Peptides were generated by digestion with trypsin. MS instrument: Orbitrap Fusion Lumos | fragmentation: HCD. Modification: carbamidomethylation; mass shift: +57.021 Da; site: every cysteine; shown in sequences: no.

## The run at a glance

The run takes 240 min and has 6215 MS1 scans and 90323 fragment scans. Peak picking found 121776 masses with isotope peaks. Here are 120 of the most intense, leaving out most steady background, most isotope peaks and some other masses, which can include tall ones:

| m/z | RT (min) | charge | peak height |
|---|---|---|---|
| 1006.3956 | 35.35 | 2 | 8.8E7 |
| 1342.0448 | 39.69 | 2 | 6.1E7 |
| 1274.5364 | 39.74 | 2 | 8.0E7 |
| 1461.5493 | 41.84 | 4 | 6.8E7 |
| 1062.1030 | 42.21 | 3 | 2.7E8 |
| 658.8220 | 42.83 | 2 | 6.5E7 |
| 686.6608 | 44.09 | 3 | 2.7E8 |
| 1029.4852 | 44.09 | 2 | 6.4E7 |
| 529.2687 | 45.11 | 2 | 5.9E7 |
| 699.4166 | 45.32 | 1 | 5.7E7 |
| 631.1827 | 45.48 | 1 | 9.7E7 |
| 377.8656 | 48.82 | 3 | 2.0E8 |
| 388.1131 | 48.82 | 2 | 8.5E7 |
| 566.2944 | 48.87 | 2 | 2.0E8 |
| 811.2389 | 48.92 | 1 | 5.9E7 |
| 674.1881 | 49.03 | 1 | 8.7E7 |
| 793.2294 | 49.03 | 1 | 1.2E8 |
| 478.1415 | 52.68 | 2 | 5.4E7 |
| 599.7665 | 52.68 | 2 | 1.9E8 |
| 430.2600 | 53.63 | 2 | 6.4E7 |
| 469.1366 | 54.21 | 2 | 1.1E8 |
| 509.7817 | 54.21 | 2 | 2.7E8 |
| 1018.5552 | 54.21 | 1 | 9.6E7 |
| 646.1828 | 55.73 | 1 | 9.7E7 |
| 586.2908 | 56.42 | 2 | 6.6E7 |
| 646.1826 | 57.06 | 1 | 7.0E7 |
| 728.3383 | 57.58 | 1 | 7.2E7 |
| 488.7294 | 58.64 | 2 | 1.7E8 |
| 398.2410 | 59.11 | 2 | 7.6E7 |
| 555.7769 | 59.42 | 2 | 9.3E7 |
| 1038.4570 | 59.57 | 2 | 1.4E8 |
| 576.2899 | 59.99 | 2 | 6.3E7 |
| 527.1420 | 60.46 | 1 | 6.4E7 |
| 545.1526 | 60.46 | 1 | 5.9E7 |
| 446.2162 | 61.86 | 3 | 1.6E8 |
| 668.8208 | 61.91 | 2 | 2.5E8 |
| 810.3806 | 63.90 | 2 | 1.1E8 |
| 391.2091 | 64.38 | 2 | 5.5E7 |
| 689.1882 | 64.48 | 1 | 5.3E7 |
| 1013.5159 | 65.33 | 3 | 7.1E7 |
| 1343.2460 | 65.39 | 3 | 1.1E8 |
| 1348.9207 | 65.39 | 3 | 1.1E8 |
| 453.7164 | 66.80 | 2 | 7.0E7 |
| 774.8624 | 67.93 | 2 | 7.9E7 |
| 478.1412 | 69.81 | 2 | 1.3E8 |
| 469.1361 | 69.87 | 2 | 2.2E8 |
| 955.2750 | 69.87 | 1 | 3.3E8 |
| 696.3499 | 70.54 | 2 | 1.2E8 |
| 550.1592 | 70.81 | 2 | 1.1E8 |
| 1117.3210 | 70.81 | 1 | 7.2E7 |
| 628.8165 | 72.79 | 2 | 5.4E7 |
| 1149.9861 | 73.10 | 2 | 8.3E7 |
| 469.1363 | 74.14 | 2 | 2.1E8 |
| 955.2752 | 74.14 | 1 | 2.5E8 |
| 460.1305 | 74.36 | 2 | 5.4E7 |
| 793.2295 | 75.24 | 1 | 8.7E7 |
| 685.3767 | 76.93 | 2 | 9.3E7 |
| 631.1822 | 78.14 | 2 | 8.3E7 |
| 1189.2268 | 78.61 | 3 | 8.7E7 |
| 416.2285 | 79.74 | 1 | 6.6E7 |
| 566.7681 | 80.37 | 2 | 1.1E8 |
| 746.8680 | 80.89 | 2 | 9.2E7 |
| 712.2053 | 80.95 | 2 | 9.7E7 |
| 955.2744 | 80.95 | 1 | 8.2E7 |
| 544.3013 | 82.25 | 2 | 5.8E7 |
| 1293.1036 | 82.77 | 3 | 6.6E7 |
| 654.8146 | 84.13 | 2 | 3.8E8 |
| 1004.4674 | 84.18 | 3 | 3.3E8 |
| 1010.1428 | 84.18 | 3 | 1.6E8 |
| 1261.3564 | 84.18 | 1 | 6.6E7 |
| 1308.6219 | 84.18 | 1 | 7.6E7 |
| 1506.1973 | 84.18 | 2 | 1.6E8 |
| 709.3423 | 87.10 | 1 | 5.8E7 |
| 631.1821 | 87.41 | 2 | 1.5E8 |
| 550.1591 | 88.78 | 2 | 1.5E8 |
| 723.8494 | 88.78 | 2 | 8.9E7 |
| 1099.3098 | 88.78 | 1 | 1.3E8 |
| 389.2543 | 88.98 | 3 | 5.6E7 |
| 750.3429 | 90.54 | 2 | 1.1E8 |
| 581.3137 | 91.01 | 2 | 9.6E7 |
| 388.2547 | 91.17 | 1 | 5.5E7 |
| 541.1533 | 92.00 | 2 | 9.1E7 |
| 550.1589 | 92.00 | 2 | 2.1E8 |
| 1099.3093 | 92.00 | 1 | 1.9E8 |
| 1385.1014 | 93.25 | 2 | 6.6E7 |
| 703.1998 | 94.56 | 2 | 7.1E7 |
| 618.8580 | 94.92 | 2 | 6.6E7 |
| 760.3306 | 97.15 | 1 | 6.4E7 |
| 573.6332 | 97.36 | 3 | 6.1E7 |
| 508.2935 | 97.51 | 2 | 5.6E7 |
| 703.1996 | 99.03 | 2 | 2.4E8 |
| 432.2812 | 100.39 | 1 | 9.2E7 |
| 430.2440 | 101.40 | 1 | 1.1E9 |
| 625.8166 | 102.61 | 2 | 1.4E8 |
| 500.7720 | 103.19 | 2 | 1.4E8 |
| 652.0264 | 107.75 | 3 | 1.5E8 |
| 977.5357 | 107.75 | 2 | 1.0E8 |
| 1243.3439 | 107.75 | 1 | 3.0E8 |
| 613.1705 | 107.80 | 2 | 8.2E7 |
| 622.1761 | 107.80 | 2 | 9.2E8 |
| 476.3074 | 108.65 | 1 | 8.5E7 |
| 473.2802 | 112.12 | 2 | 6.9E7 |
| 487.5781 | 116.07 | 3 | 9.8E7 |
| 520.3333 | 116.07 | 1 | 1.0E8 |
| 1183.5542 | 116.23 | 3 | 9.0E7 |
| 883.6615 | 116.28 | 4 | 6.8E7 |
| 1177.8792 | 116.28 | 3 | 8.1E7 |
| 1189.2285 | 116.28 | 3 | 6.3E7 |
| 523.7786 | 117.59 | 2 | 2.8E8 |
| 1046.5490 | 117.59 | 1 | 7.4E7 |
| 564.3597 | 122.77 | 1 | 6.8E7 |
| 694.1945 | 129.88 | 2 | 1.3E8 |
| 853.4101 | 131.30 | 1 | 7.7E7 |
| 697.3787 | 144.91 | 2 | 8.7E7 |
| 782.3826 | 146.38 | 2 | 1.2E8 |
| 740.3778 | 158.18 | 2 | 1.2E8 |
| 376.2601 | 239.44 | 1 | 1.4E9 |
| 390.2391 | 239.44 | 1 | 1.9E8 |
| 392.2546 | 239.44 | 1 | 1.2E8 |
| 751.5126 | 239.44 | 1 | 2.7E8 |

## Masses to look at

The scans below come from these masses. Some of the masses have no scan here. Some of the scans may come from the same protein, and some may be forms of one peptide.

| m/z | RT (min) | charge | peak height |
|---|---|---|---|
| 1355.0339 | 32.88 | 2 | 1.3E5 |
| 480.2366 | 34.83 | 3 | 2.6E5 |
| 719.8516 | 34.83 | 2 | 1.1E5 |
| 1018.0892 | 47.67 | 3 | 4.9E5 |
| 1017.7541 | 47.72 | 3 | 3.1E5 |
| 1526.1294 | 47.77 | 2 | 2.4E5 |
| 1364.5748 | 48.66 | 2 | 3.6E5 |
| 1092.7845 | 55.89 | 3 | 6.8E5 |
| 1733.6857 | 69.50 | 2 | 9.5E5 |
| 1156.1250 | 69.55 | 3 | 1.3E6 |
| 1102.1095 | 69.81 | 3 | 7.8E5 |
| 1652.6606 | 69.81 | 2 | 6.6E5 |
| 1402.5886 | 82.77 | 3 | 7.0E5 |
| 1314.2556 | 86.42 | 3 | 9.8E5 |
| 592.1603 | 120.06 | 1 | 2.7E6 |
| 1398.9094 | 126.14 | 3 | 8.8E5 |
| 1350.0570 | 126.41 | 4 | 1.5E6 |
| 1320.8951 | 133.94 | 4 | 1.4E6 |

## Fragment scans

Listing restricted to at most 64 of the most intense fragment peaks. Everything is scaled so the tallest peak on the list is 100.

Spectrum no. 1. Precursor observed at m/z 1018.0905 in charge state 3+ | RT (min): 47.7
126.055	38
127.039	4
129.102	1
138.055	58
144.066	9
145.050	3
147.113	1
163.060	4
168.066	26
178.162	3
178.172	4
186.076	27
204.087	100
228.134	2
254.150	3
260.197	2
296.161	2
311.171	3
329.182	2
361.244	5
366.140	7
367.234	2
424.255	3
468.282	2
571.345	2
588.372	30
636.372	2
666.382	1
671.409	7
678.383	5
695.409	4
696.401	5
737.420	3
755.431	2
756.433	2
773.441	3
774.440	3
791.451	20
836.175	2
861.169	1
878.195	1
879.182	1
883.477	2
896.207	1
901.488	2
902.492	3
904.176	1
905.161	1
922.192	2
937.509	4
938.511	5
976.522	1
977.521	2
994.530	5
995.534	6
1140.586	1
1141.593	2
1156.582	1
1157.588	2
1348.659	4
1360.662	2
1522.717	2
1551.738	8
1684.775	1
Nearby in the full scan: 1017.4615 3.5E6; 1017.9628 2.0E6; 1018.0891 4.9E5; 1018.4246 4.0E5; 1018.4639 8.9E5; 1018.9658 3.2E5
Fragment ions: none made
Assignment: not identified

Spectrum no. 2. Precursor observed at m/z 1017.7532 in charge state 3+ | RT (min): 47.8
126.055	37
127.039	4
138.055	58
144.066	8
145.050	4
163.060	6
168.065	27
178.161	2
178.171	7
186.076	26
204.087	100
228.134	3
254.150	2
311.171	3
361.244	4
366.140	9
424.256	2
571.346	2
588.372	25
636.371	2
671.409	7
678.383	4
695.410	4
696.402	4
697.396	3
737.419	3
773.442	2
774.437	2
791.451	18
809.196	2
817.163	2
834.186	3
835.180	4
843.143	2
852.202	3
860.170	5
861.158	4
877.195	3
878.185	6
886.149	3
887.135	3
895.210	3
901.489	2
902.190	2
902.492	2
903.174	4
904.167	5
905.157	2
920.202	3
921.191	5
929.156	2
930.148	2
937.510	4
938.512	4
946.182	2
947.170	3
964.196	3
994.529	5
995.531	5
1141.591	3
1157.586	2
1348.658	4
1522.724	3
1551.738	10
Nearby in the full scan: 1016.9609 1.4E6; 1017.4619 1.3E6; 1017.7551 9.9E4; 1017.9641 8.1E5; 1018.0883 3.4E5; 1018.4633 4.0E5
Fragment ions: none made
Assignment: unknown

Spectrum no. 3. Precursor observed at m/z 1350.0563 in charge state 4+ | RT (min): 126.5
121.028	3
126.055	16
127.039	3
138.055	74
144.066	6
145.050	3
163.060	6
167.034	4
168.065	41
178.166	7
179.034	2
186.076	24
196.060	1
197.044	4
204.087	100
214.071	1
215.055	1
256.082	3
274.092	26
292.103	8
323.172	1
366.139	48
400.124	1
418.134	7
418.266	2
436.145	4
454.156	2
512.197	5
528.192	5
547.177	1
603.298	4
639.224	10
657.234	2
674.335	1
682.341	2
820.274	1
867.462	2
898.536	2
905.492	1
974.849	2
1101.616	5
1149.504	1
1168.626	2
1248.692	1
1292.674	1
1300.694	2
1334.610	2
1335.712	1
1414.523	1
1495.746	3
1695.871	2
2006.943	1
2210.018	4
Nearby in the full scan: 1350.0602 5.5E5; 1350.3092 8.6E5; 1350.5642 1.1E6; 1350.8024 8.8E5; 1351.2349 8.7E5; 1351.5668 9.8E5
Fragment ions: none made
Assignment: not identified

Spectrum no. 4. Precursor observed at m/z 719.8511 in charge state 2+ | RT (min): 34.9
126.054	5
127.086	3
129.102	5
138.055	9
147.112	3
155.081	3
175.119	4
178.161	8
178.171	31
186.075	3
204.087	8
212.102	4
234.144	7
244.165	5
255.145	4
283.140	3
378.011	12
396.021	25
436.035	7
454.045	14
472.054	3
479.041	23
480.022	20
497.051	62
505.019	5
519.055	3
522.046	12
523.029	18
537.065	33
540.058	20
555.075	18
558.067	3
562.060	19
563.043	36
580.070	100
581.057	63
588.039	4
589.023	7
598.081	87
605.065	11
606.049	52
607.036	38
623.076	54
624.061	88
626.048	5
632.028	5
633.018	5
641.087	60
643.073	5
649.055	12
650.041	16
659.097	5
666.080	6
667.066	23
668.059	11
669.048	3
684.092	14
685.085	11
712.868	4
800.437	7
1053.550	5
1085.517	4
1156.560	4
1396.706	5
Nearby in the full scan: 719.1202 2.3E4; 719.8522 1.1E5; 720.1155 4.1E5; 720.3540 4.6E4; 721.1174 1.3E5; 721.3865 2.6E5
Fragment ions: 147.11: y1 +K, 234.14: y2 +S, 1085.52: y9, 1156.56: y10 +A, 155.08: b2 +GP, 212.10: b3 +G, 283.14: b4 +A, 129.10: y1-H2O, 127.09: a2, 255.15: a4
Assignment: GPGAASEHQQEISK
Assignment confidence: fairly high, 90%
From: Serine/threonine-protein kinase MRCK beta (Cdc42bpb, Q7TT50)

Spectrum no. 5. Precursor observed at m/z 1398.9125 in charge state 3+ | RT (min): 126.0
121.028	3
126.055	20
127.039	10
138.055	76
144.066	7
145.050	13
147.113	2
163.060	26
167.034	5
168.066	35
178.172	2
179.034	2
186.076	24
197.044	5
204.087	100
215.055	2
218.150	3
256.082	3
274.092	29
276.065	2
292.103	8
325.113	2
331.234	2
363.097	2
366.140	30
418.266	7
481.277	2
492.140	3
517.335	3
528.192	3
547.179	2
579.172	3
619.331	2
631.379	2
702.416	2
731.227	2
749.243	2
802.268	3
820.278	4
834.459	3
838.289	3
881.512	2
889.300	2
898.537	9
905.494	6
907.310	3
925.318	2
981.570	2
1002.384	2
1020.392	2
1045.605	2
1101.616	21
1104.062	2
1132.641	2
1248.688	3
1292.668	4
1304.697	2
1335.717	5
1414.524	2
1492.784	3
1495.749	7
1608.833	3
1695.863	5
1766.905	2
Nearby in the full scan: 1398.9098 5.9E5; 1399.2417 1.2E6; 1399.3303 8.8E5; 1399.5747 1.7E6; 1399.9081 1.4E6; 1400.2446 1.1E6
Fragment ions: none made
Assignment: unidentified

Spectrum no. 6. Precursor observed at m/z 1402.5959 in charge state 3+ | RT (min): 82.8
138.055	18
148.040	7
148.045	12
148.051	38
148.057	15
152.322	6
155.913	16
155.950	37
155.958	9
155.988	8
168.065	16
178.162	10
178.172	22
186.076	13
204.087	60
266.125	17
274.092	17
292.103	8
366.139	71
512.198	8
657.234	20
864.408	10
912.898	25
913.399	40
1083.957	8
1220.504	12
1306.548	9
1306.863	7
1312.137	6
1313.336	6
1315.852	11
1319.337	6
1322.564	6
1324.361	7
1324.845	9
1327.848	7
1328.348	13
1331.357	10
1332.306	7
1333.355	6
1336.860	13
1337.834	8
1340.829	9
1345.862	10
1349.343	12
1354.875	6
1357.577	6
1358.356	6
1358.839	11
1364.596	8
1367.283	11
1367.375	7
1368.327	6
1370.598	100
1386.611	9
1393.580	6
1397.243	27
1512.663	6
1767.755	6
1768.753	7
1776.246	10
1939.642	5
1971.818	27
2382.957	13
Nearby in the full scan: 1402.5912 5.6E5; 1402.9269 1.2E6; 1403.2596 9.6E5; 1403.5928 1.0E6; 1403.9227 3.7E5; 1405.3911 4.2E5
Fragment ions: none made
Assignment: no confident match

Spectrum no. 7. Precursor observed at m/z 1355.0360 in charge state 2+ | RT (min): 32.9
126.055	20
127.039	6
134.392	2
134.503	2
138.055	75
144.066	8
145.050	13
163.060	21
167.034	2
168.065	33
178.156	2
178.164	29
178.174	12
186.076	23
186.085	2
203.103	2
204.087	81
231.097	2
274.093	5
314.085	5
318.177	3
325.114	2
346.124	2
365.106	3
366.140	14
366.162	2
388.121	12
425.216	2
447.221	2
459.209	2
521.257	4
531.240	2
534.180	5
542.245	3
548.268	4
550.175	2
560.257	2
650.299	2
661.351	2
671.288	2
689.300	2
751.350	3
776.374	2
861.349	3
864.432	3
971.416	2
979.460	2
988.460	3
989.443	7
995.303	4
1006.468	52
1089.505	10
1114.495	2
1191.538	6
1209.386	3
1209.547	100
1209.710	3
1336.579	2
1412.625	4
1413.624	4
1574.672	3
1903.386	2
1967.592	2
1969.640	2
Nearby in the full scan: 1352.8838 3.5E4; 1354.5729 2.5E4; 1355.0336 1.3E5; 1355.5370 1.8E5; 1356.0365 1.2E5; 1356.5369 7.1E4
Fragment ions: 318.18: y3 +GNK, 447.22: y4 +E, 548.27: y5 +T, 661.35: y6 +L, 776.37: y7 +D, 231.10: b2 +TE, 346.12: b3 +D, 459.21: b4 +L, 560.26: b5 +T, 689.30: b6 +E, 531.24: y5-NH3, 542.25: b5-H2O, 671.29: b6-H2O, 203.10: a2, 138.06: HexNAc fragment, 144.07: HexNAc fragment, 168.07: HexNAc-2H2O, 186.08: HexNAc-H2O, 204.09: HexNAc, 366.14: HexHexNAc, 1006.47: Y0, 1209.55: Y1, 1412.63: Y2, 1574.67: Y3, 1413.62: Y2 isotope
Assignment: TEDLTEGN[Glycan:HexNAc2Hex8]K
Assignment confidence: fairly high, 90%
From: SUN domain-containing ossification factor (Suco, Q8C341)

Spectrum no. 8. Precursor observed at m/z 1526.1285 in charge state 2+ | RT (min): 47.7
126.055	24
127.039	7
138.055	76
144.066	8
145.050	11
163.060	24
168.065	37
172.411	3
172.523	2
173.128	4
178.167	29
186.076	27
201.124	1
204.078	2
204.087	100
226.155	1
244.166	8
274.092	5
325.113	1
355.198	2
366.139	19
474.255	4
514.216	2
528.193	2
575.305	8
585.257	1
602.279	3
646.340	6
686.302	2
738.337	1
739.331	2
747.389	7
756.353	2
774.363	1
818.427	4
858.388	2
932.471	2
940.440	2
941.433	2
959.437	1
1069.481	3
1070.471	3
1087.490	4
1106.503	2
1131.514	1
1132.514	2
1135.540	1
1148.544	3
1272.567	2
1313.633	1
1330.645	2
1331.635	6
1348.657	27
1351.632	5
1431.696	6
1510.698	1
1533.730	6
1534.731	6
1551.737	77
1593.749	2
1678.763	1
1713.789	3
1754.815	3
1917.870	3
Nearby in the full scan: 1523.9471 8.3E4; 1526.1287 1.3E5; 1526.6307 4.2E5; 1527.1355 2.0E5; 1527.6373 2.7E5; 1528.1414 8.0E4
Fragment ions: 244.17: y2 +PK, 474.26: y4 +TE, 575.31: y5 +T, 646.34: y6 +A, 747.39: y7 +T, 818.43: y8 +A, 932.47: y9 +N, 1148.54: y11 +SE, 201.12: b2 +SI, 602.28: b6, 774.36: b8 +TA, 226.16: y2-H2O, 355.20: y3-H2O, 1131.51: y11-NH3, 514.22: b5-NH3, 585.26: b6-NH3, 686.30: b7-NH3, 756.35: b8-H2O, 858.39: b9-NH3, 959.44: b10-NH3, 1087.49: b11-H2O, 173.13: a2, 138.06: HexNAc fragment, 144.07: HexNAc fragment, 168.07: HexNAc-2H2O, 186.08: HexNAc-H2O, 204.09: HexNAc, 366.14: HexHexNAc, 528.19: Hex2HexNAc, 1348.66: Y0, 1551.74: Y1, 1754.82: Y2
Assignment: SISEN[Glycan:HexNAc2Hex8]ATATTEPK
Assignment confidence: fairly high, 90%
From: SUN domain-containing ossification factor (Suco, Q8C341)

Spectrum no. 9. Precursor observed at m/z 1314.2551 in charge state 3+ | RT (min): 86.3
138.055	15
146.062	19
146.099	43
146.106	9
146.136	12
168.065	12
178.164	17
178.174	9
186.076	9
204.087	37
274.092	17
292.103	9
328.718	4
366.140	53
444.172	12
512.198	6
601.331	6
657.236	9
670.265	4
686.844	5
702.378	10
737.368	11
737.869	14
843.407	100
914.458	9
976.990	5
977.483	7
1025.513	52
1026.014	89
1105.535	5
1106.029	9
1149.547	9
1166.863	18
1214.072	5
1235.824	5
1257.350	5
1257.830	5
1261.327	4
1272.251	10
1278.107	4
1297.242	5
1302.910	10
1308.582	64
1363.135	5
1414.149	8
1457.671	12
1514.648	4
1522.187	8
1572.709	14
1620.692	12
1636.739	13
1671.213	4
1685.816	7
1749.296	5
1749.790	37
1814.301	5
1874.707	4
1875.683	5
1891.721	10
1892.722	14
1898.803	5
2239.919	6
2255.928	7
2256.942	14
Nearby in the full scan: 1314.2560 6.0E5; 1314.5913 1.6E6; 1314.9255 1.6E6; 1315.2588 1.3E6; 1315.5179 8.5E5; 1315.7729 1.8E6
Fragment ions: 601.33: y6, 702.38: y7 +T, 914.46: y9 +PD, 686.84: y14^2+, 737.37: y15^2+ +T, 1685.82: y17 +PD, 843.41: y17^2+, 976.99: y20^2+ +PGI, 1025.51: y21^2+ +P, 1105.54: y22^2+ +C, 1363.14: y27^2+, 1749.30: y35^2+, 444.17: b4, 670.27: b6 +PE, 1891.72: b18, 2255.93: b22, 1874.71: b18-NH3, 1308.58: precursor-NH3^3+, 737.87: y15^2+ isotope, 977.48: y20^2+ isotope, 1026.01: y21^2+ isotope, 1106.03: y22^2+ isotope, 1892.72: b18 isotope, 2256.94: b22 isotope
Assignment: QGEEPEGATESTGNQESCPPGIPDTGSASRPDTPGTAQK
Assignment confidence: fairly high, 90%
From: Protein phosphatase 1 regulatory subunit 1A (Ppp1r1a, Q9ERT9)

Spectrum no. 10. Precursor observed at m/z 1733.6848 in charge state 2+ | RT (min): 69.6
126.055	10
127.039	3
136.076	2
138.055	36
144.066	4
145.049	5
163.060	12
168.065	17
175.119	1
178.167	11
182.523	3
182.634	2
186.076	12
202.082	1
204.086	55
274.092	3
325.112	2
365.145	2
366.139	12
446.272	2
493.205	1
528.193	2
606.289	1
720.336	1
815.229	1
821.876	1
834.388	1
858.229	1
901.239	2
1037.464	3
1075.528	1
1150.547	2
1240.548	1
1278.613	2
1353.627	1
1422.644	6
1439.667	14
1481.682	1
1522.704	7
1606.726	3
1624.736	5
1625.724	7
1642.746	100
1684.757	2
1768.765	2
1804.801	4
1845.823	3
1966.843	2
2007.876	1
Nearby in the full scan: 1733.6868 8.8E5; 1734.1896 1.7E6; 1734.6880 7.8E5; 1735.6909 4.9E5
Fragment ions: 175.12: y1 +R, 446.27: y4 +GTL, 834.39: y7 +CNN, 1075.53: y9 +QL, 202.08: b2 +NS, 365.15: b3 +Y, 493.21: b4 +Q, 606.29: b5 +L, 138.06: HexNAc fragment, 144.07: HexNAc fragment, 168.07: HexNAc-2H2O, 186.08: HexNAc-H2O, 204.09: HexNAc, 366.14: HexHexNAc, 528.19: Hex2HexNAc, 720.34: Y0^2+, 821.88: Y1^2+, 1439.67: Y0, 1642.75: Y1, 1845.82: Y2, 2007.88: Y3, 136.08: imm(Y)
Assignment: NSYQLCNN[Glycan:HexNAc2Hex10]GTLR
Assignment confidence: fairly high, 90%
From: Teneurin-2 (Tenm2, Q9WTS5)

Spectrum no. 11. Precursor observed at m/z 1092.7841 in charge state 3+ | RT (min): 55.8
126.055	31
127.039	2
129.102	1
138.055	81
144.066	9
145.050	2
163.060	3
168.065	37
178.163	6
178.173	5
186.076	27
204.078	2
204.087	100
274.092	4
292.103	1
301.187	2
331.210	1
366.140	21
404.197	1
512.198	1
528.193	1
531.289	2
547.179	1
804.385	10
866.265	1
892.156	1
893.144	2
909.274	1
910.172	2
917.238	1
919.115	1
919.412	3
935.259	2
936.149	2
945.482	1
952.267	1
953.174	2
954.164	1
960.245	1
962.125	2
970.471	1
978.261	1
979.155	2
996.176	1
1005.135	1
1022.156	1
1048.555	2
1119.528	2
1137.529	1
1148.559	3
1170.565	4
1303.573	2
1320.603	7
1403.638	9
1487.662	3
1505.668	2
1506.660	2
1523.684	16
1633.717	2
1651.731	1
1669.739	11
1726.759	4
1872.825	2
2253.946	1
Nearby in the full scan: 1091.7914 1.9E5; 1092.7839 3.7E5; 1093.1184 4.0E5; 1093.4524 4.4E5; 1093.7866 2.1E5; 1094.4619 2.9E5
Fragment ions: 331.21: y3 +VGR, 531.29: y5 +AE, 804.39: y8 +SGE, 919.41: y9 +D, 1119.53: y11 +SI, 138.06: HexNAc fragment, 144.07: HexNAc fragment, 168.07: HexNAc-2H2O, 186.08: HexNAc-H2O, 204.09: HexNAc, 366.14: HexHexNAc, 512.20: HexHexNAcFuc, 528.19: Hex2HexNAc, 1320.60: Y0, 1523.68: Y1, 1669.74: Y1+Fuc, 1726.76: Y2, 1872.83: Y2+Fuc
Assignment: NSSIDSGEAEVGR, glycosylated (about 1956 Da of glycan, composition uncertain)
Assignment confidence: fairly high, 90%
From: Teneurin-2 (Tenm2, Q9WTS5)

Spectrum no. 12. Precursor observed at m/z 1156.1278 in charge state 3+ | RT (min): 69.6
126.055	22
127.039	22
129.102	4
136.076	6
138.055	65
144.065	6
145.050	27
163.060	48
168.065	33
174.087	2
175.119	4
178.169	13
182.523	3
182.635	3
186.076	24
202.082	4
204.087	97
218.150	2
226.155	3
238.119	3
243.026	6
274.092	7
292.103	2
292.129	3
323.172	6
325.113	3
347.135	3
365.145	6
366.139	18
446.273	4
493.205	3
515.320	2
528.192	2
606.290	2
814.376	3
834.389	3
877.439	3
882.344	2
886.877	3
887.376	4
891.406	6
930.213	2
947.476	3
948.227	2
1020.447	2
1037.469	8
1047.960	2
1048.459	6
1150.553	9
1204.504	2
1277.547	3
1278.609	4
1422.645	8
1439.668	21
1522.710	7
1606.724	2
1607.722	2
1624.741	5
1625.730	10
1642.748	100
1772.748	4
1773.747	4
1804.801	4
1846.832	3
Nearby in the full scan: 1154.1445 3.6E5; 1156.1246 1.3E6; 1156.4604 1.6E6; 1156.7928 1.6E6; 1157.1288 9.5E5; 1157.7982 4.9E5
Fragment ions: 175.12: y1 +R, 446.27: y4 +GTL, 834.39: y7 +CNN, 947.48: y8 +L, 202.08: b2 +NS, 365.15: b3 +Y, 493.21: b4 +Q, 606.29: b5 +L, 347.14: b3-H2O, 174.09: a2, 138.06: HexNAc fragment, 144.07: HexNAc fragment, 168.07: HexNAc-2H2O, 186.08: HexNAc-H2O, 204.09: HexNAc, 366.14: HexHexNAc, 528.19: Hex2HexNAc, 1439.67: Y0, 1642.75: Y1, 292.13: internal YQ, 136.08: imm(Y)
Assignment: NSYQLCNNGTLR plus an N-glycan near 2027 Da; its composition is open
Assignment confidence: fairly high, 90%
From: Teneurin-2 (Tenm2, Q9WTS5)

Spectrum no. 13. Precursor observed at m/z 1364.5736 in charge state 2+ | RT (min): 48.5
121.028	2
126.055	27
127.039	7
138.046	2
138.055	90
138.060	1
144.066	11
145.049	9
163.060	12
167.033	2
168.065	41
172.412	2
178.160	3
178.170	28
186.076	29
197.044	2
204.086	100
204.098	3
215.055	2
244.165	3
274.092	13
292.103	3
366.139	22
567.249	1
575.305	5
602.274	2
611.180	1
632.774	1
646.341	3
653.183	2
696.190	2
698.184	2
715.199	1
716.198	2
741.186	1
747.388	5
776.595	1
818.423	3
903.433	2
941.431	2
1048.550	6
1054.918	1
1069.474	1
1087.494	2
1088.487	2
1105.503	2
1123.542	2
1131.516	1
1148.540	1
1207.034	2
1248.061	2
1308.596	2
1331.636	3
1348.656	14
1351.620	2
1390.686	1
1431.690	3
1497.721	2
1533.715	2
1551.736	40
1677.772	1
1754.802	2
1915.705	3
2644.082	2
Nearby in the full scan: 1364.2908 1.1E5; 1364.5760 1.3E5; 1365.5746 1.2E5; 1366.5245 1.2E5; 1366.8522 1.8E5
Fragment ions: 244.17: y2 +PK, 575.31: y5 +TTE, 646.34: y6 +A, 747.39: y7 +T, 818.42: y8 +A, 1148.54: y11 +SEN, 602.27: b6, 1105.50: b11, 1131.52: y11-NH3, 1087.49: b11-H2O, 1088.49: b11-NH3, 138.06: HexNAc fragment, 144.07: HexNAc fragment, 168.07: HexNAc-2H2O, 186.08: HexNAc-H2O, 204.09: HexNAc, 366.14: HexHexNAc, 1348.66: Y0, 1551.74: Y1, 1754.80: Y2
Assignment: SISENATATTEPK, glycosylated (about 1378 Da of glycan, composition uncertain), taking the precursor as the M+1 isotope peak
Assignment confidence: fairly high, 90%
From: SUN domain-containing ossification factor (Suco, Q8C341)

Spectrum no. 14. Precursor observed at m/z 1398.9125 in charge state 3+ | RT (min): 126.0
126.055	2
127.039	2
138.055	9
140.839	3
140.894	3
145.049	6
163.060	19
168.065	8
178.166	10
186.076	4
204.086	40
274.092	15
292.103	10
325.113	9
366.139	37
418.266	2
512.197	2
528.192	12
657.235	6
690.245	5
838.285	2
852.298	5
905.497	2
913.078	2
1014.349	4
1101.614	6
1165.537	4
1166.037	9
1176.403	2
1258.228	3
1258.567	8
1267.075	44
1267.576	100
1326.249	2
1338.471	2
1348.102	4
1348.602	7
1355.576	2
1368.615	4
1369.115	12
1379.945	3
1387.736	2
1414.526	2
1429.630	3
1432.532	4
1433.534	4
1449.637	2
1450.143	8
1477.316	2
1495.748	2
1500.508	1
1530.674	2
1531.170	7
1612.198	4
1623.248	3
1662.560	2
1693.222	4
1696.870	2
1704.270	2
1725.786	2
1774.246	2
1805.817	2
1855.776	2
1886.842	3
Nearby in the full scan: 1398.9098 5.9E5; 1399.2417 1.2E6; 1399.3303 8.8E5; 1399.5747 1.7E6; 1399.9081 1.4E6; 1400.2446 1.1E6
Fragment ions: none made
Assignment: not identified

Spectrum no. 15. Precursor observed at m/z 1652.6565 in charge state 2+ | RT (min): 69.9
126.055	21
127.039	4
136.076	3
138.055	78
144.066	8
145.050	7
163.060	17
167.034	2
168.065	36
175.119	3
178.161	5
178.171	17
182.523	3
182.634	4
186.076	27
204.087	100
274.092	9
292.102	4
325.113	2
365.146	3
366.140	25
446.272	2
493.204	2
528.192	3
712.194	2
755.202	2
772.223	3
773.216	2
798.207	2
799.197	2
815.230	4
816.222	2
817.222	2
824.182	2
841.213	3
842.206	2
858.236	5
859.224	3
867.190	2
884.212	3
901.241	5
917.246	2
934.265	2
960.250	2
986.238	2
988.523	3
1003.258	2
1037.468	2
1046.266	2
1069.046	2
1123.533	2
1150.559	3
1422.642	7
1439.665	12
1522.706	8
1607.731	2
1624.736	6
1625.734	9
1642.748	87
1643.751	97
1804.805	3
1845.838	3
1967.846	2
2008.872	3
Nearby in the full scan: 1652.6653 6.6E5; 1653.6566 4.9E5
Fragment ions: 175.12: y1 +R, 446.27: y4 +GTL, 365.15: b3 +NSY, 493.20: b4 +Q, 138.06: HexNAc fragment, 144.07: HexNAc fragment, 168.07: HexNAc-2H2O, 186.08: HexNAc-H2O, 204.09: HexNAc, 366.14: HexHexNAc, 528.19: Hex2HexNAc, 1439.67: Y0, 1642.75: Y1, 1845.84: Y2, 136.08: imm(Y), 1643.75: Y1 isotope
Assignment: NSYQLCNNGTLR plus an N-glycan near 1865 Da; its composition is open
Assignment confidence: fairly high, 90%
From: Teneurin-2 (Tenm2, Q9WTS5)

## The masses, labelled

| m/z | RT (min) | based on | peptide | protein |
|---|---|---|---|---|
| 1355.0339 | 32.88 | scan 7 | TEDLTEGN[Glycan:HexNAc2Hex8]K | Suco |
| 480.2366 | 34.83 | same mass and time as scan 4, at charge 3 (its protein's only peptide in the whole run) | GPGAASEHQQEISK | Cdc42bpb (rests on one peptide) |
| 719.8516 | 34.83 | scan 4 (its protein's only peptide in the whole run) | GPGAASEHQQEISK | Cdc42bpb (rests on one peptide) |
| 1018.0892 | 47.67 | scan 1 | not assigned | - |
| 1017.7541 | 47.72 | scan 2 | not assigned | - |
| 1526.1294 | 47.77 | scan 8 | SISEN[Glycan:HexNAc2Hex8]ATATTEPK | Suco |
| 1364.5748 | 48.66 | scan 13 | SISENATATTEPK, glycosylated (about 1378 Da of glycan, composition uncertain), taking the precursor as the M+1 isotope peak | Suco |
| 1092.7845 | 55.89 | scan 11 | NSSIDSGEAEVGR carrying about 1956 Da of N-glycan of unsettled composition | Tenm2 |
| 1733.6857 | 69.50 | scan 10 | NSYQLCNN[Glycan:HexNAc2Hex10]GTLR | Tenm2 |
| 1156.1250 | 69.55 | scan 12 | NSYQLCNNGTLR plus an N-glycan near 2027 Da; its composition is open | Tenm2 |
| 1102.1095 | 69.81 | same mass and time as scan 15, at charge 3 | NSYQLCNNGTLR plus an N-glycan near 1865 Da; its composition is open | Tenm2 |
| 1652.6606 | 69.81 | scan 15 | NSYQLCNNGTLR plus an N-glycan near 1865 Da; its composition is open | Tenm2 |
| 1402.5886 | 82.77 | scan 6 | not assigned | - |
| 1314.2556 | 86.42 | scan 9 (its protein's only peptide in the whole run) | QGEEPEGATESTGNQESCPPGIPDTGSASRPDTPGTAQK | Ppp1r1a (rests on one peptide) |
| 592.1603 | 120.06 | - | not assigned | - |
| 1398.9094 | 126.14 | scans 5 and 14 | not assigned | - |
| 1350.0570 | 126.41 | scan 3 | not assigned | - |
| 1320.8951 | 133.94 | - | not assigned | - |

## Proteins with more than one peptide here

- Scans 7, 8 and 13: 2 peptides of SUN domain-containing ossification factor (Suco, Q8C341). These scans cover residues 516-537 of its 1250 residues.
- Scans 10, 11, 12 and 15: 2 peptides of Teneurin-2 (Tenm2, Q9WTS5). These scans cover residues 443-455 and 1756-1767 of its 2764 residues.